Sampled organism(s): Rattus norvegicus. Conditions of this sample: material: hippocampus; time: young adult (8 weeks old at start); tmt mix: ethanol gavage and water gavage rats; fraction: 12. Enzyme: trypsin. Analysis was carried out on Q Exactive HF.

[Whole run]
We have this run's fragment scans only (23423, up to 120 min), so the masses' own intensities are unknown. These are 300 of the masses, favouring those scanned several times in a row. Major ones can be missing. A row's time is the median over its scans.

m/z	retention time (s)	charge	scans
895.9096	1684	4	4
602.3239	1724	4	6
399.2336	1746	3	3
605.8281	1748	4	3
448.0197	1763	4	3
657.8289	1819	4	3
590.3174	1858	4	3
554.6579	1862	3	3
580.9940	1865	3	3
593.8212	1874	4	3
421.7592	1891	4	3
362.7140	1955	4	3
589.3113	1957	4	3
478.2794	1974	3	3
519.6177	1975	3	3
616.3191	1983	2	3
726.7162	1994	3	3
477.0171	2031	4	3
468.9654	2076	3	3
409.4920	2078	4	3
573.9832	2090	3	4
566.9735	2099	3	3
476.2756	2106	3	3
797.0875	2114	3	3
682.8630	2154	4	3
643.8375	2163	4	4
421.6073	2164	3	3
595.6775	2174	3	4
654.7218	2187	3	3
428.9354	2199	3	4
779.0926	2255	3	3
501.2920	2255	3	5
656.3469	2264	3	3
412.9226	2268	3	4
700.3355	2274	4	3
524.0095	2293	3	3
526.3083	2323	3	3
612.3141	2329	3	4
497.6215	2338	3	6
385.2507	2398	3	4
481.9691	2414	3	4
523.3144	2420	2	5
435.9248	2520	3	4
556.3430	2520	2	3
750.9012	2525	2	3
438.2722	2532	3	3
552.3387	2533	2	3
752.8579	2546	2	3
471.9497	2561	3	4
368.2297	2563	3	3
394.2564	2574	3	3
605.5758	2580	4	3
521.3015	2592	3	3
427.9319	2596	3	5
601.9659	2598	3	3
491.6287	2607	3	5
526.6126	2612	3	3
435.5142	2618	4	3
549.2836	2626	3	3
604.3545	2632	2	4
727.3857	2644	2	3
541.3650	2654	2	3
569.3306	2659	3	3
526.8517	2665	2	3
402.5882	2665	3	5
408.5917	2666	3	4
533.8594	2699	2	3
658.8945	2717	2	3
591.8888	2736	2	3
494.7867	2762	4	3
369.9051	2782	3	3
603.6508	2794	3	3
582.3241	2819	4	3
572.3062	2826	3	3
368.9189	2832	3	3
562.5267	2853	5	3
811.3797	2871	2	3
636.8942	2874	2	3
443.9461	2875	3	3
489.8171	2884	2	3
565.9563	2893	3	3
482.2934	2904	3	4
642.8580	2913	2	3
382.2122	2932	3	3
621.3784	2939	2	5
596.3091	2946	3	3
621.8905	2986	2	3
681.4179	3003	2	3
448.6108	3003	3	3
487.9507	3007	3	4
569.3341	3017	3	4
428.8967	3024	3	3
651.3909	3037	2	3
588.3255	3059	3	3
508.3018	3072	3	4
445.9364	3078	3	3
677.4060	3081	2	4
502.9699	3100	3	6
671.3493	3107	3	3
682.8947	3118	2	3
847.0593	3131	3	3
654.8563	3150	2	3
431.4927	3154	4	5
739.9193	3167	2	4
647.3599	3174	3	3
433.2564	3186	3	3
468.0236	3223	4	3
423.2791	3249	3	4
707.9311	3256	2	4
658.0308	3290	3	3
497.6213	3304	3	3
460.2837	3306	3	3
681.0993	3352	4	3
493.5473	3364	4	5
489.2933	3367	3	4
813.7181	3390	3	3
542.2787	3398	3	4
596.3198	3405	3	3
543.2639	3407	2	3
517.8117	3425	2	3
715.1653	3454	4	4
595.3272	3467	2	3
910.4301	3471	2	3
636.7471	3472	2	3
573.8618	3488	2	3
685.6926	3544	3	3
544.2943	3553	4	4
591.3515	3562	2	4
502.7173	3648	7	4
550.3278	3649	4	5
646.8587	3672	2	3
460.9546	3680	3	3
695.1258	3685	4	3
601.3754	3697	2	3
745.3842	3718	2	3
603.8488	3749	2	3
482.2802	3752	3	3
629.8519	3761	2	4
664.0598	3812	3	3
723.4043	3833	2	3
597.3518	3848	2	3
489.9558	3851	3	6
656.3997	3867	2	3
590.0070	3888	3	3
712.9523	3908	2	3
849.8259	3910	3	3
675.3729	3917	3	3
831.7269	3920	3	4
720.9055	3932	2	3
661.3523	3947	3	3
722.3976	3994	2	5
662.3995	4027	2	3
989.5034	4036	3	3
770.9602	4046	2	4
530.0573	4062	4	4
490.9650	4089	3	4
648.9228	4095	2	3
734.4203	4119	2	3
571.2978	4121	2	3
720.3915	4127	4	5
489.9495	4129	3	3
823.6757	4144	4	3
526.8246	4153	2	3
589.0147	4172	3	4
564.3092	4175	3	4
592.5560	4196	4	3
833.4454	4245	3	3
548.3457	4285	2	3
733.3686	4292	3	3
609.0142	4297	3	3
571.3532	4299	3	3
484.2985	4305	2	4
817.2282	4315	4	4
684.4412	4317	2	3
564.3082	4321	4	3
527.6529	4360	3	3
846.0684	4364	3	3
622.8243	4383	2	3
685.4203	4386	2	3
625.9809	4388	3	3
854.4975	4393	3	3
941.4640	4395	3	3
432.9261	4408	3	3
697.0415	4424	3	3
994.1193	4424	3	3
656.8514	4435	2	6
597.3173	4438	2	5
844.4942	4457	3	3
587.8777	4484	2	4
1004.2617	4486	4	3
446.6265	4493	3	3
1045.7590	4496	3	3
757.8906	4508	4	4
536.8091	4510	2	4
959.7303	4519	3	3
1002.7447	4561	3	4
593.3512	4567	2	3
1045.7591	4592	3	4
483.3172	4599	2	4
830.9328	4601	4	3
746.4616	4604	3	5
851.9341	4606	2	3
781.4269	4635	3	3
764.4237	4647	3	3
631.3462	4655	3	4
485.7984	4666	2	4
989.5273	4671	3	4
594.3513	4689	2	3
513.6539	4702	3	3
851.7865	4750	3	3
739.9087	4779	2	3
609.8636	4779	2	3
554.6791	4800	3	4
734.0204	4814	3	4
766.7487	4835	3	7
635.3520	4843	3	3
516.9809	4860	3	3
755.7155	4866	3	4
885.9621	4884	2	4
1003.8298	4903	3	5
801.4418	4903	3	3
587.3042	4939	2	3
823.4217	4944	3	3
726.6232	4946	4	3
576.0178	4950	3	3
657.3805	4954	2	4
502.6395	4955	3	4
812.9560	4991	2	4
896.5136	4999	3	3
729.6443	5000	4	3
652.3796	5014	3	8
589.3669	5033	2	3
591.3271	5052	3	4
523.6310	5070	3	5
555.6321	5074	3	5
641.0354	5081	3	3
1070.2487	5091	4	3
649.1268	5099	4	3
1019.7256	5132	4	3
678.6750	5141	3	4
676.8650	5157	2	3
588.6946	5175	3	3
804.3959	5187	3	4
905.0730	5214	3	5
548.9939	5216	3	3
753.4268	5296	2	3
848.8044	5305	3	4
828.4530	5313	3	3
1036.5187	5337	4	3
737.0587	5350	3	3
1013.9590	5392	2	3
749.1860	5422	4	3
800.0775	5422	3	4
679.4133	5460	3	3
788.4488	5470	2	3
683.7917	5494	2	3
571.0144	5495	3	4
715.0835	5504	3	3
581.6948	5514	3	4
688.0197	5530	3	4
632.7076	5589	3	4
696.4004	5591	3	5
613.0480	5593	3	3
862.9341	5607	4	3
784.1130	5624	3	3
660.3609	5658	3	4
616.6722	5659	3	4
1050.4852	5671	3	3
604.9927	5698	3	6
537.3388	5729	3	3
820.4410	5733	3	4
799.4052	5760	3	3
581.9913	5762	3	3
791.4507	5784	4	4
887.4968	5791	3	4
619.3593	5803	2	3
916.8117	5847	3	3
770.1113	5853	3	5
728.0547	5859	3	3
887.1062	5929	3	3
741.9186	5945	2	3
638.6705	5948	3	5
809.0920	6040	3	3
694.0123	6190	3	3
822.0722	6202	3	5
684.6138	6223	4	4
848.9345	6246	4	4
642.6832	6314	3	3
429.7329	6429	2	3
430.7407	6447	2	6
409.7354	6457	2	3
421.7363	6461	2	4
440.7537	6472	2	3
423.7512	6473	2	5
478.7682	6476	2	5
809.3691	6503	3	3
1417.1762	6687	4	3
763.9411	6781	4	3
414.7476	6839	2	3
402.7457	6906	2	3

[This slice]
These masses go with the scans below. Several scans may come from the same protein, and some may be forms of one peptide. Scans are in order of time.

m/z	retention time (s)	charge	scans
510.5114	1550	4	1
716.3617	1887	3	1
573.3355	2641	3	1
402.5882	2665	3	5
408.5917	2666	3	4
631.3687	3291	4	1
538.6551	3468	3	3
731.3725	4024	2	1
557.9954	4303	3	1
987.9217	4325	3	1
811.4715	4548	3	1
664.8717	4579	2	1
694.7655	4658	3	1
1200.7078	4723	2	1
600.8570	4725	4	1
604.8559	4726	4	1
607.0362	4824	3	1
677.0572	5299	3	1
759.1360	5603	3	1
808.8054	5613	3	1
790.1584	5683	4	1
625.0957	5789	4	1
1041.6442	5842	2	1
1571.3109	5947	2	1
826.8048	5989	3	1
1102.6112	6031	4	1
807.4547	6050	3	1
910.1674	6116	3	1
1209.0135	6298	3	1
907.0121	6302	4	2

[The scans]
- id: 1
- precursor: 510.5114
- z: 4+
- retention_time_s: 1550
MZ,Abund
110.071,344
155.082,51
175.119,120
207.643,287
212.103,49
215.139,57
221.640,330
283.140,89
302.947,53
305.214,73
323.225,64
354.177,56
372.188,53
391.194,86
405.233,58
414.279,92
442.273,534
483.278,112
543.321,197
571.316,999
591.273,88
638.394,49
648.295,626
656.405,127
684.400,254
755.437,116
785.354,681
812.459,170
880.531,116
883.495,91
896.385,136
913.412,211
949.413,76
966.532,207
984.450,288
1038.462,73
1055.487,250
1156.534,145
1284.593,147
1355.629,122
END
Explained peaks: 175.119 is y1+ +R; 391.194 is y3+ +SE; 591.273 is y5+ +AE; 648.295 is y6+ +G; 785.354 is y7+ +H; 913.412 is y8+ +Q; 984.450 is y9+ +A; 1055.487 is y10+ +A; 1156.534 is y11+ +T; 1284.593 is y13+ +GA; 1355.629 is y14+ +A; 442.273 is b1+ +[TMTpro]-H; 221.640 is b1++; 571.316 is b2+ +E; 684.400 is b3+ +L; 755.437 is b4+ +A; 812.459 is b5+ +G; 883.495 is b6+ +A; 896.385 is y8-NH3+; 1038.462 is y10-NH3+; 966.532 is b7-H2O+; 414.279 is a1+; 543.321 is a2+; 656.405 is a3+; 372.188 is int TAAQ; 110.071 is immonium H; 305.214 is intact tag
Candidate: [TMTpro]-HELAGATAAQHGAESER
Posterior probability: 99%

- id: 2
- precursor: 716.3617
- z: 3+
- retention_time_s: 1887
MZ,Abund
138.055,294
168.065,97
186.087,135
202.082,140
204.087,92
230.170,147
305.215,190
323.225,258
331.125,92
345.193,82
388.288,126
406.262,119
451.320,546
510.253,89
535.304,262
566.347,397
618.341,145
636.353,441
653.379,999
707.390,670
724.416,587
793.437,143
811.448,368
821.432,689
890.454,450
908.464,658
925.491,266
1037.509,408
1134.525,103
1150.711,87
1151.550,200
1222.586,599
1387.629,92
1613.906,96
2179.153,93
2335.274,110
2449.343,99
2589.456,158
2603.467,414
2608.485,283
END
Explained peaks: 451.320 is y1+ +K[TMTpro]; 566.347 is y2+ +D; 653.379 is y3+ +S; 724.416 is y4+ +A; 811.448 is y5+ +S; 925.491 is y6+ +N; 406.262 is b1+ +[TMTpro]-T; 535.304 is b2+ +E; 636.353 is b3+ +T; 707.390 is b4+ +A; 821.432 is b5+ +N; 908.464 is b6+ +S; 1037.509 is b7+ +E; 1151.550 is b8+ +N; 1222.586 is b9+ +A; 793.437 is y5-H2O+; 618.341 is b3-H2O+; 890.454 is b6-H2O+; 1134.525 is b8-NH3+; 186.087 is int AN; 202.082 is int NS; 331.125 is int NSE; 305.215 is intact tag
Candidate: [TMTpro]-TETANSENANSASDK[TMTpro]
Posterior probability: 99%

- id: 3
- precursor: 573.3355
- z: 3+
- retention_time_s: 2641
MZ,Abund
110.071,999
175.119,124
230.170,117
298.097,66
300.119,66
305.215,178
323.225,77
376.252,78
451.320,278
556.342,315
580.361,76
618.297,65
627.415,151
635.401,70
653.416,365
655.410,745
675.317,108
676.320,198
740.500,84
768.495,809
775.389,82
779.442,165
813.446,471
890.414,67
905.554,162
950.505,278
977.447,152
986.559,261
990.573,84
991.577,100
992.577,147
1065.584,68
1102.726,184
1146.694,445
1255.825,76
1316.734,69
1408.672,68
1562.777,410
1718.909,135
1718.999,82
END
Explained peaks: 451.320 is y1+ +K[TMTpro]; 653.416 is y3+ +TT; 813.446 is y4+ +C[Carbamidomethyl]; 950.505 is y5+ +H; 1316.734 is y9+; 556.342 is b3+ +[TMTpro]-PPG; 655.410 is b4+ +V; 768.495 is b5+ +L; 905.554 is b6+ +H; 1065.584 is b7+ +C[Carbamidomethyl]; 635.401 is y3-H2O+; 627.415 is a4+; 740.500 is a5+; 298.097 is int HC[Carbamidomethyl]; 110.071 is immonium H; 305.215 is intact tag
Candidate: [TMTpro]-PPGVLHC[Carbamidomethyl]TTK[TMTpro]
Posterior probability: 99%

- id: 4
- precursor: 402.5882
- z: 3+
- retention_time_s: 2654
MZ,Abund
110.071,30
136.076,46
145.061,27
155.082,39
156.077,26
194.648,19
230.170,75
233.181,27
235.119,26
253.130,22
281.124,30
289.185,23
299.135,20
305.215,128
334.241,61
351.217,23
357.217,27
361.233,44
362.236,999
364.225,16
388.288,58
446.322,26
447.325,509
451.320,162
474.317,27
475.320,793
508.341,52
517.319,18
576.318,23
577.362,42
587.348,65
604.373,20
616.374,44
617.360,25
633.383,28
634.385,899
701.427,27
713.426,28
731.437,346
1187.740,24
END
Explained peaks: 451.320 is y1+ +K[TMTpro]; 508.341 is y2+ +G; 577.362 is y3+ +S[Dehydrated]; 289.185 is y3++; 634.385 is y4+ +G; 731.437 is y5+ +P; 362.236 is b1+ +[TMTpro]-G; 475.320 is b2+ +L; 616.374 is y4-H2O+; 617.360 is y4-NH3+; 713.426 is y5-H2O+; 357.217 is y5-H2O++; 334.241 is a1+; 447.325 is a2+; 155.082 is int PG; 281.124 is int PGS[Dehydrated]G; 305.215 is intact tag
Candidate: [TMTpro]-GLPGS[Dehydrated]GK[TMTpro]
Posterior probability: 90%

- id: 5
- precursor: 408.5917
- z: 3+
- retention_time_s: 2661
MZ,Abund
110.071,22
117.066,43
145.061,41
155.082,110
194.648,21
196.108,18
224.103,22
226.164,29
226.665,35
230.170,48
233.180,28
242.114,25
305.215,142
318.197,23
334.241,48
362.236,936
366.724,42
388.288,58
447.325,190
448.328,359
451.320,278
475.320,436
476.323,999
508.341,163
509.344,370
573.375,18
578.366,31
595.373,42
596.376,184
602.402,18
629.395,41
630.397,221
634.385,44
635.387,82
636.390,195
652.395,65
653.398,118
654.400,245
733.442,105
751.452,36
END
Against scan 4, the neutral mass is about 18.01 Da heavier. Recurring here: scan 4's b1+, b2+, y1+ and y2+. Shifted by that mass: that scan's y3+ to 595.373, y4+ to 652.395.
Explained peaks: 451.320 is y1+ +K[TMTpro]; 226.164 is y1++; 508.341 is y2+ +G; 595.373 is y3+ +S; 652.395 is y4+ +G; 362.236 is b1+ +[TMTpro]-G; 475.320 is b2+ +L; 629.395 is b4+ +PG; 634.385 is y4-H2O+; 334.241 is a1+; 447.325 is a2+; 224.103 is int PGS-H2O; 242.114 is int PGS; 305.215 is intact tag
Candidate: [TMTpro]-GLPGSGK[TMTpro]
Posterior probability: 99%

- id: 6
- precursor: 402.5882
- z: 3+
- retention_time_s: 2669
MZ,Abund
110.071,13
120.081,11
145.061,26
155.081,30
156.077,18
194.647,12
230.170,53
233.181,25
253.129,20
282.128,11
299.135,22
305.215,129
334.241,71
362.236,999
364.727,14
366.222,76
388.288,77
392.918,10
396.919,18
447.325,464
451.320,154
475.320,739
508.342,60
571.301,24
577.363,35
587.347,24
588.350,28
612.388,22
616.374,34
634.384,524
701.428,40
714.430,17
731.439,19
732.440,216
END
The same precursor as scan 4 and at about the same time. The peaks in common include that scan's b1+, b2+, y1+, y2+, y3+, y4+ and y5+.
Explained peaks: 451.320 is y1+ +K[TMTpro]; 508.342 is y2+ +G; 577.363 is y3+ +S[Dehydrated]; 634.384 is y4+ +G; 731.439 is y5+ +P; 366.222 is y5++; 362.236 is b1+ +[TMTpro]-G; 475.320 is b2+ +L; 616.374 is y4-H2O+; 334.241 is a1+; 447.325 is a2+; 155.081 is int PG; 305.215 is intact tag
Candidate: [TMTpro]-GLPGS[Dehydrated]GK[TMTpro]
Posterior probability: 90%

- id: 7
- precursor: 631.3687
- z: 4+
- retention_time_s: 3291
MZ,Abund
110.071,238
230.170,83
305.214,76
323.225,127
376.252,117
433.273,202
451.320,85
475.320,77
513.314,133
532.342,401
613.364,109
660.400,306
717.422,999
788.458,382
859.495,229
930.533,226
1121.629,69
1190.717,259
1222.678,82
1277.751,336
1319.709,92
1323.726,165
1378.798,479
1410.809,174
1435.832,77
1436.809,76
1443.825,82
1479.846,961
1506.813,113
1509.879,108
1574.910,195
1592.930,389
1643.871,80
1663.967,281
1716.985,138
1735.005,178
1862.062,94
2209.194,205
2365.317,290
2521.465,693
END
Explained peaks: 513.314 is y5+; 1190.717 is y9+; 1277.751 is y10+ +S; 1378.798 is y11+ +T; 1479.846 is y12+ +T; 1592.930 is y13+ +I; 1663.967 is y14+ +A; 1735.005 is y15+ +A; 376.252 is b1+ +[TMTpro]-A; 433.273 is b2+ +G; 532.342 is b3+ +V; 660.400 is b4+ +Q; 717.422 is b5+ +G; 788.458 is b6+ +A; 859.495 is b7+ +A; 930.533 is b8+ +A; 1574.910 is y13-H2O+; 1716.985 is y15-H2O+; 305.214 is intact tag
Candidate: [TMTpro]-AGVQGAAAITTSGSTK[TMTpro]PLGAR
Posterior probability: 99%

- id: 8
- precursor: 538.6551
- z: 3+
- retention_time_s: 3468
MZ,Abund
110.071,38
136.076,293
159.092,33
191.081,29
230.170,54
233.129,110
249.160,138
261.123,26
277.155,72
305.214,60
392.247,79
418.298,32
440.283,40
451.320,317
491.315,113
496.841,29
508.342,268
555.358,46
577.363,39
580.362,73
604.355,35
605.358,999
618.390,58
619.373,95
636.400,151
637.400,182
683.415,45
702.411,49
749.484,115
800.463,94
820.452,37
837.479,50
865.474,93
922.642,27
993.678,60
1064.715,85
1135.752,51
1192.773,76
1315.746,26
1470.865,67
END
Explained peaks: 451.320 is y1+ +K[TMTpro]; 508.342 is y2+ +G; 636.400 is y3+ +Q; 749.484 is y4+ +L; 392.247 is b1+ +[TMTpro]-S; 491.315 is b2+ +V; 605.358 is b3+ +N; 702.411 is b4+ +P; 865.474 is b5+ +Y; 618.390 is y3-H2O+; 619.373 is y3-NH3+; 577.363 is a3+; 837.479 is a5+; 233.129 is int PY-CO; 249.160 is int YL-CO; 261.123 is int PY; 277.155 is int YL; 136.076 is immonium Y; 305.214 is intact tag
Candidate: [TMTpro]-SVNPYLQGK[TMTpro]
Posterior probability: 99%

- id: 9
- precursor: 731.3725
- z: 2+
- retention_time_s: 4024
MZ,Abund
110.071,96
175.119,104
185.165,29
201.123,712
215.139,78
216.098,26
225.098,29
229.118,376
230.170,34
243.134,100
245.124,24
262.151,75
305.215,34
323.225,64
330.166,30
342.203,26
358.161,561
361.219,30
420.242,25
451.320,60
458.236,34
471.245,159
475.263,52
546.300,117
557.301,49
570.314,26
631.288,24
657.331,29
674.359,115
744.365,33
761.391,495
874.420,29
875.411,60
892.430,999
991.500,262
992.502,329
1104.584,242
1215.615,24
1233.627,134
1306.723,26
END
Explained peaks: 175.119 is y1+ +R; 262.151 is y2+ +S; 361.219 is y3+ +V; 475.263 is y4+ +N; 546.300 is y5+ +A; 674.359 is y6+ +Q; 892.430 is y8+ +M[Oxidation]A; 991.500 is y9+ +V; 1104.584 is y10+ +L; 1233.627 is y11+ +E; 229.118 is b2+ +DI; 358.161 is b3+ +E; 471.245 is b4+ +L; 570.314 is b5+ +V; 245.124 is y2-NH3+; 458.236 is y4-NH3+; 657.331 is y6-NH3+; 874.420 is y8-H2O+; 875.411 is y8-NH3+; 1215.615 is y11-H2O+; 201.123 is a2+; 330.166 is a3+; 215.139 is int IE-CO; 243.134 is int IE; 342.203 is int ELV
Candidate: DIELVM[Oxidation]AQANVSR
Posterior probability: 99%

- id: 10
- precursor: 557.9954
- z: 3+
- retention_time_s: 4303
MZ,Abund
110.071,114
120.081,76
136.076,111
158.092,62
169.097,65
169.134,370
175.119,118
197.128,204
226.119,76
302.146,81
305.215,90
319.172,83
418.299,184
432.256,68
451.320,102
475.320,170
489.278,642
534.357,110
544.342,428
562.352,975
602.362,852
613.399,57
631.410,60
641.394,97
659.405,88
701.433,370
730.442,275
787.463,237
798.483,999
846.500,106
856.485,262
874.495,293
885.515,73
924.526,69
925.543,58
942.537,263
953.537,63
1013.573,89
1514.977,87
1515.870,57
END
Explained peaks: 175.119 is y1+ +R; 319.172 is y3+ +SG; 432.256 is y4+ +I; 489.278 is y5+ +G; 602.362 is y6+ +L; 701.433 is y7+ +V; 798.483 is y8+ +P; 885.515 is y9+ +S; 942.537 is y10+ +G; 1013.573 is y11+ +A; 418.299 is b1+ +[TMTpro]-L; 475.320 is b2+ +G; 562.352 is b3+ +S; 659.405 is b4+ +P; 730.442 is b5+ +A; 787.463 is b6+ +G; 874.495 is b7+ +S; 158.092 is y1-NH3+; 302.146 is y3-NH3+; 924.526 is y10-H2O+; 544.342 is b3-H2O+; 641.394 is b4-H2O+; 856.485 is b7-H2O+; 953.537 is b8-H2O+; 534.357 is a3+; 631.410 is a4+; 846.500 is a7+; 169.097 is int PA; 169.134 is int PV-CO; 197.128 is int PV; 226.119 is int PAG; 305.215 is intact tag
Candidate: [TMTpro]-LGSPAGSPVLGISGR
Posterior probability: 99%

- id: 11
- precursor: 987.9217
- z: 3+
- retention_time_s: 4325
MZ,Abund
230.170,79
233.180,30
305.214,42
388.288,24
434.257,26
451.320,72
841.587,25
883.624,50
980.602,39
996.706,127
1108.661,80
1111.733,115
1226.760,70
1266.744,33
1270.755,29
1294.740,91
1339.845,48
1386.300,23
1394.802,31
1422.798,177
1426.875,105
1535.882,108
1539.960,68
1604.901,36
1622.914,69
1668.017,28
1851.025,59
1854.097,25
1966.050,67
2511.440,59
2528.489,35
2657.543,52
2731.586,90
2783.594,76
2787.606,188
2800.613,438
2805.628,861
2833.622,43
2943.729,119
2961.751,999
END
Explained peaks: 451.320 is y1+ +K[TMTpro]; 883.624 is y2+ +K[TMTpro]; 996.706 is y3+ +L; 1111.733 is y4+ +D; 1226.760 is y5+ +D; 1339.845 is y6+ +L; 1426.875 is y7+ +S; 1539.960 is y8+ +L; 1668.017 is y9+ +Q; 1854.097 is y10+ +W; 2528.489 is y13+ +K[TMTpro]NQ; 434.257 is b1+ +[TMTpro]-E; 980.602 is b3+ +K[TMTpro]N; 1108.661 is b4+ +Q; 1294.740 is b5+ +W; 1422.798 is b6+ +Q; 1535.882 is b7+ +L; 1622.914 is b8+ +S; 1851.025 is b10+ +LD; 1966.050 is b11+ +D; 2511.440 is b13+ +LK[TMTpro]; 1604.901 is b8-H2O+; 1266.744 is a5+; 1394.802 is a6+; 2961.751 is p+; 305.214 is intact tag
Candidate: [TMTpro]-EK[TMTpro]NQWQLSLDDLK[TMTpro]K[TMTpro]
Posterior probability: 99%

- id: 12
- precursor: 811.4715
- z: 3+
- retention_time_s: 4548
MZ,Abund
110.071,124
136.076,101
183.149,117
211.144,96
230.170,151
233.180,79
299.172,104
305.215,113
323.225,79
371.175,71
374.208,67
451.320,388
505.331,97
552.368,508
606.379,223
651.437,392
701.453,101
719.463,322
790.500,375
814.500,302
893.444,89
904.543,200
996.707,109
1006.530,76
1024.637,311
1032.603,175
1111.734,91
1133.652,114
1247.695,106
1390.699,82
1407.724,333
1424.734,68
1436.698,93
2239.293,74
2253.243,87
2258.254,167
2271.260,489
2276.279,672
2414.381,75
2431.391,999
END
Explained peaks: 451.320 is y1+ +K[TMTpro]; 996.707 is y3+ +LK[TMTpro]; 1111.734 is y4+ +D; 893.444 is b4+; 1006.530 is b5+ +L; 1436.698 is b9+; 305.215 is intact tag
Candidate: [TMTpro]-NQW[Dioxidation]QLSLDDLK[TMTpro]K[TMTpro]
Posterior probability: 35%
Competing matches: another sequence or form (65%)

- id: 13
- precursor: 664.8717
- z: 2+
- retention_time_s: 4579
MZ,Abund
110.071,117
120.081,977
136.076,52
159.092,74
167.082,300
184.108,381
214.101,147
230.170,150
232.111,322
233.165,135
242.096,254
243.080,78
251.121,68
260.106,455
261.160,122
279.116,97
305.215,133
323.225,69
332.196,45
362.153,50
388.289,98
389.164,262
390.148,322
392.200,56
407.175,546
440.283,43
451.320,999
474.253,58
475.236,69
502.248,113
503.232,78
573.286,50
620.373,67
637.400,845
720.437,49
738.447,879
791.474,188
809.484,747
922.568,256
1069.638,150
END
Explained peaks: 451.320 is y1+ +K[TMTpro]; 637.400 is y2+ +W; 738.447 is y3+ +T; 809.484 is y4+ +A; 922.568 is y5+ +L; 1069.638 is y6+ +F; 260.106 is b2+ +QM; 407.175 is b3+ +F; 620.373 is y2-NH3+; 720.437 is y3-H2O+; 791.474 is y4-H2O+; 242.096 is b2-H2O+; 243.080 is b2-NH3+; 389.164 is b3-H2O+; 390.148 is b3-NH3+; 502.248 is b4-H2O+; 503.232 is b4-NH3+; 573.286 is b5-H2O+; 232.111 is a2+; 233.165 is int FL-CO; 251.121 is int MF-CO; 261.160 is int FL; 279.116 is int MF; 332.196 is int FLA; 392.200 is int MFL; 120.081 is immonium F; 159.092 is immonium W; 305.215 is intact tag
Candidate: QMFLATWK[TMTpro]
Posterior probability: 99%

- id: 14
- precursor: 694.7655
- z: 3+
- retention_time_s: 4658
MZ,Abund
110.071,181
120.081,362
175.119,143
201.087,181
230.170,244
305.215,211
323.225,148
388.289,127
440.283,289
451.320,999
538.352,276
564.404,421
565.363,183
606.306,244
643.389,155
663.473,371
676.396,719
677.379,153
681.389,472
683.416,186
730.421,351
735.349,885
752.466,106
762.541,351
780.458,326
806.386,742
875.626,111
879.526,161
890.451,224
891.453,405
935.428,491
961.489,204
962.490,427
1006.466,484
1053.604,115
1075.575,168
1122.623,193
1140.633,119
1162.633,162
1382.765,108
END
Explained peaks: 451.320 is y1+ +K[TMTpro]; 564.404 is y2+ +I; 663.473 is y3+ +V; 762.541 is y4+ +V; 875.626 is y5+ +I; 538.352 is y7++ +EA; 681.389 is b3+ +[TMTpro]-VNY; 780.458 is b4+ +V; 879.526 is b5+ +V; 752.466 is a4+; 305.215 is intact tag
Candidate: [TMTpro]-VNYVVQEAIVVIK[TMTpro]
Posterior probability: 99%

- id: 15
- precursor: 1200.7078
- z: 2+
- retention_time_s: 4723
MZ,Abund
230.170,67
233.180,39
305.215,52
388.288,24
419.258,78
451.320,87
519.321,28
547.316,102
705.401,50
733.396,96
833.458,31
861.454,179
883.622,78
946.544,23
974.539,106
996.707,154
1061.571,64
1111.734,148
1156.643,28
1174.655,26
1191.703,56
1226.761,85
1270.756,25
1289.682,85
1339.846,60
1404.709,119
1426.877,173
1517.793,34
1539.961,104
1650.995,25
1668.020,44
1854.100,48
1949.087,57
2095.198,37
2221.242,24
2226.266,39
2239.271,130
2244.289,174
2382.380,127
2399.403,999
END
Relative to scan 11, this peptide measures about 561.34 Da lighter. Recurring here: scan 11's y3+, y4+, y5+, y6+, y7+, y8+, y9+ and y10+. Shifted by that mass: that scan's b3+ to 419.258 (b1+ here), b4+ to 547.316 (b2+ here), b5+ to 733.396 (b3+ here), b6+ to 861.454 (b4+ here), b7+ to 974.539 (b5+ here).
Explained peaks: 451.320 is y1+ +K[TMTpro]; 883.622 is y2+ +K[TMTpro]; 996.707 is y3+ +L; 1111.734 is y4+ +D; 1226.761 is y5+ +D; 1339.846 is y6+ +L; 1426.877 is y7+ +S; 1539.961 is y8+ +L; 1668.020 is y9+ +Q; 1854.100 is y10+ +W; 419.258 is b1+ +[TMTpro]-N; 547.316 is b2+ +Q; 733.396 is b3+ +W; 861.454 is b4+ +Q; 974.539 is b5+ +L; 1061.571 is b6+ +S; 1174.655 is b7+ +L; 1289.682 is b8+ +D; 1404.709 is b9+ +D; 1517.793 is b10+ +L; 1650.995 is y9-NH3+; 1156.643 is b7-H2O+; 519.321 is a2+; 705.401 is a3+; 833.458 is a4+; 946.544 is a5+; 1191.703 is p-H2O++; 305.215 is intact tag
Candidate: [TMTpro]-NQWQLSLDDLK[TMTpro]K[TMTpro]
Posterior probability: 99%

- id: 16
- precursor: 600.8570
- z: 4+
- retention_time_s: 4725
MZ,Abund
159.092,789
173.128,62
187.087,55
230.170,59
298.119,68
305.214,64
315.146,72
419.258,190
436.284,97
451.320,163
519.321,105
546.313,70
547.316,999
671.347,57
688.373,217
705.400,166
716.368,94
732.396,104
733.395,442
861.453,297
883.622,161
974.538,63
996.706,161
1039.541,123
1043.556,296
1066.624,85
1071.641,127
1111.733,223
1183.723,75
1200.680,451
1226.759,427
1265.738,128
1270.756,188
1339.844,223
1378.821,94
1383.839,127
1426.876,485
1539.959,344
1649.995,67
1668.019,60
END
The same neutral mass as scan 15, in a different charge state and at about the same time. Shared peaks include that scan's y2+, y3+, y4+, y5+, y6+, y7+, y8+ and y9+.
Explained peaks: 451.320 is y1+ +K[TMTpro]; 883.622 is y2+ +K[TMTpro]; 996.706 is y3+ +L; 1111.733 is y4+ +D; 1226.759 is y5+ +D; 1339.844 is y6+ +L; 1426.876 is y7+ +S; 1539.959 is y8+ +L; 1668.019 is y9+ +Q; 419.258 is b1+ +[TMTpro]-N; 547.316 is b2+ +Q; 733.395 is b3+ +W; 861.453 is b4+ +Q; 974.538 is b5+ +L; 1649.995 is y9-H2O+; 716.368 is b3-NH3+; 1043.556 is b6-H2O+; 519.321 is a2+; 705.400 is a3+; 315.146 is int QW; 159.092 is immonium W; 305.214 is intact tag
Candidate: [TMTpro]-NQWQLSLDDLK[TMTpro]K[TMTpro]
Posterior probability: 99%

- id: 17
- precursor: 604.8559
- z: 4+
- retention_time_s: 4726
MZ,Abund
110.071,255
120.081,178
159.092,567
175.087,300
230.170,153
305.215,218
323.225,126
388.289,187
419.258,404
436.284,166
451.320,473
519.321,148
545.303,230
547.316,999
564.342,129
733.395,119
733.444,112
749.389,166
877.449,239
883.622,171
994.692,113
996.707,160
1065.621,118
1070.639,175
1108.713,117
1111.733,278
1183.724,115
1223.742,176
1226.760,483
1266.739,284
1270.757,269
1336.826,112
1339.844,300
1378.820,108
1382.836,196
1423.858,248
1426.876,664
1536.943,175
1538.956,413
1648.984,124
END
Compared with scan 15, the neutral mass is about 15.99 Da heavier. Shared peaks include scan 15's b2+, y1+, y2+, y3+, y4+, y5+, y6+ and y7+. Moved by the same mass: scan 15's b3+ to 749.389, b4+ to 877.449.
Explained peaks: 451.320 is y1+ +K[TMTpro]; 883.622 is y2+ +K[TMTpro]; 996.707 is y3+ +L; 1111.733 is y4+ +D; 1226.760 is y5+ +D; 1339.844 is y6+ +L; 1426.876 is y7+ +S; 419.258 is b1+ +[TMTpro]-N; 547.316 is b2+ +Q; 749.389 is b3+ +W[Oxidation]; 877.449 is b4+ +Q; 519.321 is a2+; 159.092 is immonium W; 305.215 is intact tag
Candidate: [TMTpro]-NQW[Oxidation]QLSLDDLK[TMTpro]K[TMTpro]
Posterior probability: 75%
Competing matches: another sequence or form (25%)

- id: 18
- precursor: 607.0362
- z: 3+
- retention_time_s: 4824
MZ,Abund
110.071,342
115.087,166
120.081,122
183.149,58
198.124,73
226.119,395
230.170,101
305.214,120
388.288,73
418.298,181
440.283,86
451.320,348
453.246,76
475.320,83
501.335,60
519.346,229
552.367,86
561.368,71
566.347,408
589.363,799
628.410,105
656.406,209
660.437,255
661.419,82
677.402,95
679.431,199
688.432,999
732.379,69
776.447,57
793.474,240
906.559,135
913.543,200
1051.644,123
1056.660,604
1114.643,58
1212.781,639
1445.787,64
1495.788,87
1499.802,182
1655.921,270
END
Explained peaks: 451.320 is y1+ +K[TMTpro]; 566.347 is y2+ +D; 679.431 is y3+ +L; 793.474 is y4+ +N; 906.559 is y5+ +L; 418.298 is b1+ +[TMTpro]-L; 475.320 is b2+ +G; 589.363 is b3+ +N; 688.432 is b4+ +V; 913.543 is b6+ +PQ; 661.419 is y3-H2O+; 776.447 is y4-NH3+; 1114.643 is y7-NH3+; 561.368 is a3+; 660.437 is a4+; 198.124 is int PQ-CO; 226.119 is int PQ; 453.246 is int PQLN; 305.214 is intact tag
Candidate: [TMTpro]-LGNVPQLNLDK[TMTpro]
Posterior probability: 99%

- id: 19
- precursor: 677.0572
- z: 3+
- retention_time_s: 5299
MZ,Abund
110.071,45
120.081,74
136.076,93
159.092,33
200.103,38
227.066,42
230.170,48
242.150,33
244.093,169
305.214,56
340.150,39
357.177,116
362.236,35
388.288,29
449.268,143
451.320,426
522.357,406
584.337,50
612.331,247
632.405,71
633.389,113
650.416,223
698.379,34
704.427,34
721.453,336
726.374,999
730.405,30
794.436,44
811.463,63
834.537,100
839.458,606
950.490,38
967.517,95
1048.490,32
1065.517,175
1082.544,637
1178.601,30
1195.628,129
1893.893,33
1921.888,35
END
Explained peaks: 451.320 is y1+ +K[TMTpro]; 522.357 is y2+ +A; 650.416 is y3+ +Q; 721.453 is y4+ +A; 834.537 is y5+ +L; 362.236 is b1+ +[TMTpro]-G; 449.268 is b2+ +S; 612.331 is b3+ +Y; 726.374 is b4+ +N; 839.458 is b5+ +L; 967.517 is b6+ +Q; 1082.544 is b7+ +D; 1195.628 is b8+ +L; 632.405 is y3-H2O+; 633.389 is y3-NH3+; 704.427 is y4-NH3+; 950.490 is b6-NH3+; 1065.517 is b7-NH3+; 1178.601 is b8-NH3+; 584.337 is a3+; 698.379 is a4+; 811.463 is a5+; 200.103 is int AQ; 242.150 is int LQ; 244.093 is int QD; 357.177 is int LQD; 136.076 is immonium Y; 305.214 is intact tag
Candidate: [TMTpro]-GSYNLQDLLAQAK[TMTpro]
Posterior probability: 99%

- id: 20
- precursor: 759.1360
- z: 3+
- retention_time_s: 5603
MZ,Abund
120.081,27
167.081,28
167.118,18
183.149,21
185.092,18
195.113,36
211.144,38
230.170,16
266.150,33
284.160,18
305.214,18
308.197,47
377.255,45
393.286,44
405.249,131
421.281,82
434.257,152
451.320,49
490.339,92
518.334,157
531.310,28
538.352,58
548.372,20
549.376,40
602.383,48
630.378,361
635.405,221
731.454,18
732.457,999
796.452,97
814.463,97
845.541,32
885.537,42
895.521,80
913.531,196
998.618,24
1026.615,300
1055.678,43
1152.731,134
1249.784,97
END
Explained peaks: 451.320 is y1+ +K[TMTpro]; 538.352 is y2+ +S; 635.405 is y3+ +P; 732.457 is y4+ +P; 845.541 is y5+ +I; 1055.678 is y7+ +PL; 1152.731 is y8+ +P; 1249.784 is y9+ +P; 434.257 is b1+ +[TMTpro]-E; 531.310 is b2+ +P; 630.378 is b3+ +V; 814.463 is b5+ +PS; 913.531 is b6+ +V; 1026.615 is b7+ +L; 796.452 is b5-H2O+; 895.521 is b6-H2O+; 602.383 is a3+; 885.537 is a6+; 998.618 is a7+; 167.081 is int PS-H2O; 167.118 is int PP-CO; 183.149 is int LP-CO; 185.092 is int PS; 195.113 is int PP; 211.144 is int LP; 266.150 is int VPS-H2O; 284.160 is int VPS; 308.197 is int LPP; 405.249 is int LPPP; 421.281 is int PPLI; 518.334 is int PPPLI; 305.214 is intact tag
Candidate: [TMTpro]-EPVPSVLPPPLIPPSK[TMTpro]
Posterior probability: 99%

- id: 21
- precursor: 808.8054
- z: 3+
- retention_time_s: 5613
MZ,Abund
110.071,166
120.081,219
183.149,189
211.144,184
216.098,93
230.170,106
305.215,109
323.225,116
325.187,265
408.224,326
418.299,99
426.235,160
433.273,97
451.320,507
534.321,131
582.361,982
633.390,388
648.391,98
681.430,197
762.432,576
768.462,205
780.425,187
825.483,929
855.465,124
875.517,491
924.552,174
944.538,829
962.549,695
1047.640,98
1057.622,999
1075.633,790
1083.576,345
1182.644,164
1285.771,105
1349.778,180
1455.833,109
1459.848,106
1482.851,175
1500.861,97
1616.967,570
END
Explained peaks: 451.320 is y1+ +K[TMTpro]; 582.361 is y2+ +M; 681.430 is y3+ +V; 768.462 is y4+ +S; 825.483 is y5+ +G; 924.552 is y6+ +V; 1349.778 is y10+; 433.273 is b1+ +[TMTpro]-Q; 534.321 is b2+ +T; 633.390 is b3+ +V; 762.432 is b4+ +E; 875.517 is b5+ +I; 962.549 is b6+ +S; 1075.633 is b7+ +L; 1285.771 is b9+ +PL; 1500.861 is b11+ +NT; 944.538 is b6-H2O+; 1057.622 is b7-H2O+; 1482.851 is b11-H2O+; 1047.640 is a7+; 183.149 is int LP-CO; 211.144 is int LP; 216.098 is int NT; 325.187 is int PLN; 426.235 is int PLNT; 305.215 is intact tag
Candidate: [TMTpro]-QTVEISLPLNTVGSVMK[TMTpro]
Posterior probability: 99%

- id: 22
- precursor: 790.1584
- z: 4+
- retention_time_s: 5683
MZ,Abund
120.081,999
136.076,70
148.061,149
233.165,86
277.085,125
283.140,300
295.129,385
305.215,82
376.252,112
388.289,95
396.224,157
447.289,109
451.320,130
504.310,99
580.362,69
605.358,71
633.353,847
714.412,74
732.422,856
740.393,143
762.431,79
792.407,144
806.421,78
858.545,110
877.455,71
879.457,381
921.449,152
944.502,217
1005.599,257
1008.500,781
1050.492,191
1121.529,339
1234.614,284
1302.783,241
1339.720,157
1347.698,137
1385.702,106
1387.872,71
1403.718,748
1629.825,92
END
Explained peaks: 148.061 is y1+ +E; 295.129 is y2+ +F; 376.252 is b1+ +[TMTpro]-A; 447.289 is b2+ +A; 504.310 is b3+ +G; 633.353 is b4+ +E; 732.422 is b5+ +V; 879.457 is b6+ +M[Oxidation]; 1008.500 is b7+ +E; 1403.718 is b11+; 714.412 is b5-H2O+; 944.502 is b7-CH4SO+; 1339.720 is b11-CH4SO+; 1385.702 is b11-H2O+; 605.358 is a4+; 277.085 is int M[Oxidation]E; 283.140 is int PAN; 396.224 is int PANL; 762.431 is int AEEK[TMTpro]; 792.407 is int K[TMTpro]DED; 806.421 is int EEK[TMTpro]D; 120.081 is immonium F; 305.215 is intact tag
Candidate: [TMTpro]-AAGEVM[Oxidation]EPANLLAEEK[TMTpro]DEDLLFE
Posterior probability: 90%

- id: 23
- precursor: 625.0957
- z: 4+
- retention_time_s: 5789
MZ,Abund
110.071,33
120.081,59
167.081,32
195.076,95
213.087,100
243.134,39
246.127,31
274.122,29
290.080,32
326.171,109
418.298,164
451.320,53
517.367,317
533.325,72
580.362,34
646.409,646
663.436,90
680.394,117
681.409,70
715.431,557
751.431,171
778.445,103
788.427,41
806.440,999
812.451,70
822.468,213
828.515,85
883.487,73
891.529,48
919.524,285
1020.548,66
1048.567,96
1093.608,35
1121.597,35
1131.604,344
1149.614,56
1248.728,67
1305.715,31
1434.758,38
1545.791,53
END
Explained peaks: 451.320 is y1+ +K[TMTpro]; 580.362 is y2+ +E; 681.409 is y3+ +T; 812.451 is y4+ +M; 883.487 is y5+ +A; 1020.548 is y6+ +H; 1121.597 is y7+ +T; 1305.715 is y9+ +AL; 1434.758 is y10+ +E; 533.325 is b2+ +[TMTpro]-VE; 680.394 is b3+ +F; 751.431 is b4+ +A; 822.468 is b5+ +A; 1545.791 is y11-NH3+; 110.071 is immonium H; 120.081 is immonium F
Candidate: [TMTpro]-VEFAALQEALTHAMTEK[TMTpro]
Posterior probability: 99%

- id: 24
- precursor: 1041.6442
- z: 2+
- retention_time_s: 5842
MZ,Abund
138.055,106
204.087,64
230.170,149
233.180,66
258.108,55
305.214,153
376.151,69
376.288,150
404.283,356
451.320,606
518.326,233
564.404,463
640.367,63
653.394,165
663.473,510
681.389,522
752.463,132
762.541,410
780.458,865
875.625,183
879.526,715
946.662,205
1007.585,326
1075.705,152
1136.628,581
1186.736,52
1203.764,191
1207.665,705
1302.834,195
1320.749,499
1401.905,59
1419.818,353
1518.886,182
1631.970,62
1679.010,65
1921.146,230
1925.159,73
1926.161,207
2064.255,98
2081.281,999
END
Same neutral mass as scan 14, at another charge, but 20 min later. The peaks in common include that scan's b3+, b4+, b5+, y1+, y2+, y3+, y4+ and y5+.
Explained peaks: 451.320 is y1+ +K[TMTpro]; 564.404 is y2+ +I; 663.473 is y3+ +V; 762.541 is y4+ +V; 875.625 is y5+ +I; 946.662 is y6+ +A; 1075.705 is y7+ +E; 1203.764 is y8+ +Q; 1302.834 is y9+ +V; 1401.905 is y10+ +V; 1679.010 is y12+ +NY; 404.283 is b1+ +[TMTpro]-V; 518.326 is b2+ +N; 681.389 is b3+ +Y; 780.458 is b4+ +V; 879.526 is b5+ +V; 1007.585 is b6+ +Q; 1136.628 is b7+ +E; 1207.665 is b8+ +A; 1320.749 is b9+ +I; 1419.818 is b10+ +V; 1518.886 is b11+ +V; 1631.970 is b12+ +I; 1186.736 is y8-NH3+; 376.288 is a1+; 653.394 is a3+; 752.463 is a4+; 258.108 is int QE; 305.214 is intact tag
Candidate: [TMTpro]-VNYVVQEAIVVIK[TMTpro]
Posterior probability: 99%

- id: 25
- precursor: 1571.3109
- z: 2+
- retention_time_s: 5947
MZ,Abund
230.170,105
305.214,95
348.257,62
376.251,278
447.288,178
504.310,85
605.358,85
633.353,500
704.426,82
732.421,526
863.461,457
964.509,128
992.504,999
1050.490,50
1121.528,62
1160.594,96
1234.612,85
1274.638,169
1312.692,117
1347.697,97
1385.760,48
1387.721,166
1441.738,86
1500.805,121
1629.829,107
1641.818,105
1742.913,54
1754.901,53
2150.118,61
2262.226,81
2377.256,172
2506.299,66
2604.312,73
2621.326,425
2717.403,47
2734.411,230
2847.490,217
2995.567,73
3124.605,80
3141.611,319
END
Against scan 22, the neutral mass is about 16.00 Da lighter. Recurring here: that scan's b1+, b2+, b3+, b4+ and b5+. Shifted by that mass: scan 22's b6+ to 863.461, b7+ to 992.504, b11+ to 1387.721.
Explained peaks: 1312.692 is y8+; 1441.738 is y9+ +E; 1641.818 is y11+ +AE; 1754.901 is y12+ +L; 2150.118 is y16+; 376.251 is b1+ +[TMTpro]-A; 447.288 is b2+ +A; 504.310 is b3+ +G; 633.353 is b4+ +E; 732.421 is b5+ +V; 863.461 is b6+ +M; 992.504 is b7+ +E; 1160.594 is b9+ +PA; 1274.638 is b10+ +N; 1387.721 is b11+ +L; 1500.805 is b12+ +L; 2262.226 is b16+; 2377.256 is b17+ +D; 2506.299 is b18+ +E; 2621.326 is b19+ +D; 2734.411 is b20+ +L; 2847.490 is b21+ +L; 2604.312 is b19-NH3+; 2717.403 is b20-NH3+; 348.257 is a1+; 605.358 is a4+; 704.426 is a5+; 964.509 is a7+; 3141.611 is p+; 305.214 is intact tag
Candidate: [TMTpro]-AAGEVMEPANLLAEEK[TMTpro]DEDLLFE
Posterior probability: 99%

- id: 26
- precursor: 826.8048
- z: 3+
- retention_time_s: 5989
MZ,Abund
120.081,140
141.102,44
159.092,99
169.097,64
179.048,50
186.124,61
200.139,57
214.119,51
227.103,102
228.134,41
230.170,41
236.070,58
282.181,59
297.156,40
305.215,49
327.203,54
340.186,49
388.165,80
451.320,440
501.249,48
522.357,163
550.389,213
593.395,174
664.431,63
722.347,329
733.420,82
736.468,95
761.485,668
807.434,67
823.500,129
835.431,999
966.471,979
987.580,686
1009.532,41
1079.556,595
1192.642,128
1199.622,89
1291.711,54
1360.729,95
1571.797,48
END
Explained peaks: 451.320 is y1+ +K[TMTpro]; 522.357 is y2+ +A; 593.395 is y3+ +A; 664.431 is y4+ +A; 761.485 is y5+ +P; 987.580 is y7+ +PE; 722.347 is b4+; 835.431 is b5+ +L; 966.471 is b6+ +M; 1079.556 is b7+ +L; 1192.642 is b8+ +L; 1291.711 is b9+ +V; 1360.729 is b10-H2O+; 807.434 is a5+; 141.102 is int PA-CO; 169.097 is int PA; 214.119 is int AAA; 227.103 is int PE; 340.186 is int LPE; 305.215 is intact tag
Candidate: [TMTpro]-AC[Carbamidomethyl]EGLMLLVSLPEPAAAK[TMTpro]
Posterior probability: 99%

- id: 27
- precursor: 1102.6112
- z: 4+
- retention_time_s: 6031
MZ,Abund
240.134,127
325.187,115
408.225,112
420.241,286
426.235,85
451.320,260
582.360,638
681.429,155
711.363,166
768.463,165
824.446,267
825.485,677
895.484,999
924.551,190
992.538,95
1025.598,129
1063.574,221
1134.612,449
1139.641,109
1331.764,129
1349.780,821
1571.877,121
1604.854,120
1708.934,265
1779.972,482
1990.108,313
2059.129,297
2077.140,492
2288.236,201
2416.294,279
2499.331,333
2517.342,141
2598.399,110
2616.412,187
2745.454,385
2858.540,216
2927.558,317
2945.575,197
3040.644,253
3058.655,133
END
Against scan 21, the neutral mass is about 1983.02 Da heavier. The peaks in common include that scan's y1+, y2+, y3+, y4+, y5+, y6+ and y10+. Moved by the same mass: that scan's b1+ to 2416.294 (b21+ here), b2+ to 2517.342 (b22+ here), b3+ to 2616.412 (b23+ here), b4+ to 2745.454 (b24+ here), b5+ to 2858.540 (b25+ here).
Explained peaks: 451.320 is y1+ +K[TMTpro]; 582.360 is y2+ +M; 681.429 is y3+ +V; 768.463 is y4+ +S; 825.485 is y5+ +G; 924.551 is y6+ +V; 1025.598 is y7+ +T; 1139.641 is y8+ +N; 1349.780 is y10+ +PL; 420.241 is b1+ +[TMTpro]-N[Deamidated]; 711.363 is b4+ +SFG; 824.446 is b5+ +L; 895.484 is b6+ +A; 992.538 is b7+ +P; 1063.574 is b8+ +A; 1134.612 is b9+ +A; 1571.877 is b13+; 1708.934 is b14+ +H; 1779.972 is b15+ +A; 1990.108 is b17+ +PL; 2077.140 is b18+ +S; 2288.236 is b20+ +PN; 2416.294 is b21+ +Q; 2517.342 is b22+ +T; 2616.412 is b23+ +V; 2745.454 is b24+ +E; 2858.540 is b25+ +I; 2945.575 is b26+ +S; 3058.655 is b27+ +L; 1331.764 is y10-H2O+; 2059.129 is b18-H2O+; 2499.331 is b22-H2O+; 2598.399 is b23-H2O+; 2927.558 is b26-H2O+; 3040.644 is b27-H2O+; 240.134 is int APA; 325.187 is int PLN; 426.235 is int PLNT
Candidate: [TMTpro]-N[Deamidated]SFGLAPAAPLQVHAPLSPNQTVEISLPLNTVGSVMK[TMTpro]
Posterior probability: 99%

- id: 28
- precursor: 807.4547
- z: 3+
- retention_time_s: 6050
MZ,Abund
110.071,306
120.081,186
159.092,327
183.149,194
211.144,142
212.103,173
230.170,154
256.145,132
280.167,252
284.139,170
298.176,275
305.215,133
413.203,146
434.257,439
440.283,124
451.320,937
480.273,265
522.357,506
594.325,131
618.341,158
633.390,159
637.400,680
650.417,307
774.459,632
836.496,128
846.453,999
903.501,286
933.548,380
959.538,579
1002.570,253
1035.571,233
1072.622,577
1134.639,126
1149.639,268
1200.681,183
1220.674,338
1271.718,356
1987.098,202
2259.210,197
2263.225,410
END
Explained peaks: 451.320 is y1+ +K[TMTpro]; 637.400 is y2+ +W; 774.459 is y3+ +H; 903.501 is y4+ +E; 1002.570 is y5+ +V; 1149.639 is y6+ +F; 1220.674 is y7+ +A; 1987.098 is y14+; 434.257 is b1+ +[TMTpro]-E; 618.341 is b3+ +PS; 846.453 is b5+ +ID; 959.538 is b6+ +L; 1072.622 is b7+ +L; 1200.681 is b8+ +Q; 1271.718 is b9+ +A; 280.167 is int PSI-H2O; 298.176 is int PSI; 413.203 is int PSID; 110.071 is immonium H; 120.081 is immonium F; 159.092 is immonium W; 305.215 is intact tag
Candidate: [TMTpro]-EPSIDLLQAFVEHWK[TMTpro]
Posterior probability: 99%

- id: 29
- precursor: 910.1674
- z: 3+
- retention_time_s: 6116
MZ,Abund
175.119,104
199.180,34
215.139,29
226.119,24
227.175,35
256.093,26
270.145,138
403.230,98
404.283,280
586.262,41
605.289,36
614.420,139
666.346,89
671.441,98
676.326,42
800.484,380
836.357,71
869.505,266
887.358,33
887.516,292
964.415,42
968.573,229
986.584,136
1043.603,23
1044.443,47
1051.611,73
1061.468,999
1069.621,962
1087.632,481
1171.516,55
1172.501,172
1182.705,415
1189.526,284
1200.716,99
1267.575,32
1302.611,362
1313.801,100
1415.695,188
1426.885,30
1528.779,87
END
Explained peaks: 175.119 is y1+ +R; 403.230 is y3+ +LD; 605.289 is y5+ +SD; 676.326 is y6+ +A; 836.357 is y7+ +C[Carbamidomethyl]; 964.415 is y8+ +Q; 1061.468 is y9+ +P; 1189.526 is y10+ +Q; 1302.611 is y11+ +I; 1415.695 is y12+ +L; 1528.779 is y13+ +L; 404.283 is b1+ +[TMTpro]-V; 614.420 is b3+ +PL; 671.441 is b4+ +G; 800.484 is b5+ +E; 887.516 is b6+ +S; 986.584 is b7+ +V; 1087.632 is b8+ +T; 1200.716 is b9+ +L; 1313.801 is b10+ +L; 1426.885 is b11+ +L; 1044.443 is y9-NH3+; 1171.516 is y10-H2O+; 1172.501 is y10-NH3+; 586.262 is y10-H2O++; 869.505 is b6-H2O+; 968.573 is b7-H2O+; 1069.621 is b8-H2O+; 1182.705 is b9-H2O+; 199.180 is int LL-CO; 215.139 is int TL; 226.119 is int QP; 227.175 is int LL
Candidate: [TMTpro]-VPLGESVTLLLIQPQC[Carbamidomethyl]ASDLDR
Posterior probability: 99%

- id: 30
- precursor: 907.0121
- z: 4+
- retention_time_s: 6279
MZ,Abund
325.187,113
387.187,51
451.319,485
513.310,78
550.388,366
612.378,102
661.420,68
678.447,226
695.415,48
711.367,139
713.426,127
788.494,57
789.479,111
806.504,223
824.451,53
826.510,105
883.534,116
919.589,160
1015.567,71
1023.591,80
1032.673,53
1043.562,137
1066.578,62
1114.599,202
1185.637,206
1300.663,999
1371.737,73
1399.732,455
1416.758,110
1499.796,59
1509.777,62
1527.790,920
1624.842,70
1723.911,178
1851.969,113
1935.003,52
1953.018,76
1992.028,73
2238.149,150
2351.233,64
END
Explained peaks: 451.319 is y1+ +K[TMTpro]; 550.388 is y2+ +V; 678.447 is y3+ +Q; 806.504 is y4+ +Q; 919.589 is y5+ +L; 1032.673 is y6+ +I; 513.310 is b2+ +[TMTpro]-AH; 612.378 is b3+ +V; 713.426 is b4+ +T; 826.510 is b5+ +L; 883.534 is b6+ +G; 1043.562 is b7+ +C[Carbamidomethyl]; 1114.599 is b8+ +A; 1185.637 is b9+ +A; 1300.663 is b10+ +D; 1399.732 is b11+ +V; 1527.790 is b12+ +Q; 1624.842 is b13+ +P; 1723.911 is b14+ +V; 1851.969 is b15+ +Q; 1953.018 is b16+ +T; 2238.149 is b19+ +GLD; 2351.233 is b20+ +L; 661.420 is y3-NH3+; 788.494 is y4-H2O+; 789.479 is y4-NH3+; 695.415 is b4-H2O+; 1509.777 is b12-H2O+; 1935.003 is b16-H2O+; 1992.028 is b17-H2O+; 1015.567 is a7+; 1371.737 is a11+; 1499.796 is a12+; 325.187 is int VQP; 387.187 is int TGLD
Candidate: [TMTpro]-AHVTLGC[Carbamidomethyl]AADVQPVQTGLDLLEILQQVK[TMTpro]
Posterior probability: 99%

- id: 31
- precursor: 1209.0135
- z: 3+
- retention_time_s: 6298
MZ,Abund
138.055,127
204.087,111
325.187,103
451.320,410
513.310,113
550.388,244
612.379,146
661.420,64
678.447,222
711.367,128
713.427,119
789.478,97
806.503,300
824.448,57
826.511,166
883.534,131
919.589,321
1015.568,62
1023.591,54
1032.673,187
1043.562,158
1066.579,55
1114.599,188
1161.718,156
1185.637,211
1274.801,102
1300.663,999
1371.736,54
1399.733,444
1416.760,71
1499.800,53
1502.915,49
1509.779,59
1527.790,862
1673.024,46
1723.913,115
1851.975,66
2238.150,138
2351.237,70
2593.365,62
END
The same neutral mass as scan 30, in a different charge state and at about the same time. Shared peaks include scan 30's b19+, b20+, y1+, y2+, y3+, y4+, y5+ and y6+.
Explained peaks: 451.320 is y1+ +K[TMTpro]; 550.388 is y2+ +V; 678.447 is y3+ +Q; 806.503 is y4+ +Q; 919.589 is y5+ +L; 1032.673 is y6+ +I; 1161.718 is y7+ +E; 1274.801 is y8+ +L; 1502.915 is y10+ +DL; 1673.024 is y12+ +GL; 513.310 is b2+ +[TMTpro]-AH; 612.379 is b3+ +V; 713.427 is b4+ +T; 826.511 is b5+ +L; 883.534 is b6+ +G; 1043.562 is b7+ +C[Carbamidomethyl]; 1114.599 is b8+ +A; 1185.637 is b9+ +A; 1300.663 is b10+ +D; 1399.733 is b11+ +V; 1527.790 is b12+ +Q; 1723.913 is b14+ +PV; 1851.975 is b15+ +Q; 2238.150 is b19+; 2351.237 is b20+ +L; 2593.365 is b22+ +LE; 661.420 is y3-NH3+; 789.478 is y4-NH3+; 1509.779 is b12-H2O+; 1015.568 is a7+; 1371.736 is a11+; 1499.800 is a12+; 325.187 is int VQP
Candidate: [TMTpro]-AHVTLGC[Carbamidomethyl]AADVQPVQTGLDLLEILQQVK[TMTpro]
Posterior probability: 99%

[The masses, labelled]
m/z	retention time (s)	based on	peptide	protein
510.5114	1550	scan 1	[TMTpro]-HELAGATAAQHGAESER	Numa1
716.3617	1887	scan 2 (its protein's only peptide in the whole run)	[TMTpro]-TETANSENANSASDK[TMTpro]	Bend6 (rests on one peptide)
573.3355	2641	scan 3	[TMTpro]-PPGVLHC[Carbamidomethyl]TTK[TMTpro]	Cnp
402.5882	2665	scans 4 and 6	[TMTpro]-GLPGS[Dehydrated]GK[TMTpro]	Cnp (or a close relative)
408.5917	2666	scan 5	[TMTpro]-GLPGSGK[TMTpro]	Cnp (or a close relative)
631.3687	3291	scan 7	[TMTpro]-AGVQGAAAITTSGSTK[TMTpro]PLGAR	Nacad
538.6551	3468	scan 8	[TMTpro]-SVNPYLQGK[TMTpro]	Scg5
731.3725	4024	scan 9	DIELVM[Oxidation]AQANVSR	Nacad
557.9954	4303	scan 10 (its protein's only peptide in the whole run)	[TMTpro]-LGSPAGSPVLGISGR	Dgkq (rests on one peptide)
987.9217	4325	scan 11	[TMTpro]-EK[TMTpro]NQWQLSLDDLK[TMTpro]K[TMTpro]	Cnp
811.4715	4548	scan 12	[TMTpro]-NQW[Dioxidation]QLSLDDLK[TMTpro]K[TMTpro] (only a guess)	Cnp, if the peptide is right
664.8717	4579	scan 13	QMFLATWK[TMTpro]	Ap1b1
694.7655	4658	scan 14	[TMTpro]-VNYVVQEAIVVIK[TMTpro]	Ap1b1
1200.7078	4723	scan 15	[TMTpro]-NQWQLSLDDLK[TMTpro]K[TMTpro]	Cnp
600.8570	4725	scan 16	[TMTpro]-NQWQLSLDDLK[TMTpro]K[TMTpro]	Cnp
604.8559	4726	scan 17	[TMTpro]-NQW[Oxidation]QLSLDDLK[TMTpro]K[TMTpro] (uncertain)	Cnp, if the peptide is right
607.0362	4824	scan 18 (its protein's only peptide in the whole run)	[TMTpro]-LGNVPQLNLDK[TMTpro]	Parg (rests on one peptide)
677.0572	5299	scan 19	[TMTpro]-GSYNLQDLLAQAK[TMTpro]	Agt
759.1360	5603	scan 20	[TMTpro]-EPVPSVLPPPLIPPSK[TMTpro]	Eps15l1
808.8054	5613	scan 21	[TMTpro]-QTVEISLPLNTVGSVMK[TMTpro]	Ap1b1
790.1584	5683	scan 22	[TMTpro]-AAGEVM[Oxidation]EPANLLAEEK[TMTpro]DEDLLFE	Atp6v1d
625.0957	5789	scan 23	[TMTpro]-VEFAALQEALTHAMTEK[TMTpro]	Numa1
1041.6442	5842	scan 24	[TMTpro]-VNYVVQEAIVVIK[TMTpro]	Ap1b1
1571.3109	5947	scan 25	[TMTpro]-AAGEVMEPANLLAEEK[TMTpro]DEDLLFE	Atp6v1d
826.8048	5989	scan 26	[TMTpro]-AC[Carbamidomethyl]EGLMLLVSLPEPAAAK[TMTpro]	Fhip2a
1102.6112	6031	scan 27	[TMTpro]-N[Deamidated]SFGLAPAAPLQVHAPLSPNQTVEISLPLNTVGSVMK[TMTpro]	Ap1b1
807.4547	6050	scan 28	[TMTpro]-EPSIDLLQAFVEHWK[TMTpro]	a variant or close relative of Fhip2a
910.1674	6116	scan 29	[TMTpro]-VPLGESVTLLLIQPQC[Carbamidomethyl]ASDLDR	Agt
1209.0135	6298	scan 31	[TMTpro]-AHVTLGC[Carbamidomethyl]AADVQPVQTGLDLLEILQQVK[TMTpro]	Cnp
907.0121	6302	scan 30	[TMTpro]-AHVTLGC[Carbamidomethyl]AADVQPVQTGLDLLEILQQVK[TMTpro]	Cnp

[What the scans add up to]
- Scans 1 and 23: 2 peptides of Nuclear mitotic apparatus protein 1 (Numa1, F1LW91). These scans cover residues 781-797 and 1030-1046 of its 2106 residues.
- Scans 3, 4, 5, 6, 11, 15, 16, 30 and 31: 5 peptides of 2',3'-cyclic-nucleotide 3'-phosphodiesterase (Cnp, P13233). These scans cover residues 57-63, 162-175, 245-254 and 328-355 of its 420 residues. 1 of the peptides could also come from a close relative. Scans 12 and 17 may belong here too.
- Scans 7 and 9: 2 peptides of NAC alpha domain containing (Nacad, A0ABK0L8A8). These scans cover residues 1387-1407 and 1635-1647 of its 1670 residues.
- Scans 13, 14, 21, 24 and 27: 4 peptides of AP-1 complex subunit beta-1 (Ap1b1, P52303). These scans cover residues 403-415, 772-808 and 847-854 of its 949 residues.
- Scans 19 and 29: 2 peptides of Angiotensinogen (Agt, P01015). These scans cover residues 325-346 and 379-391 of its 477 residues.
- Scans 26 and 28: 2 peptides of FHF complex subunit HOOK interacting protein 2A (Fhip2a, D4A3I5) or of its close relatives.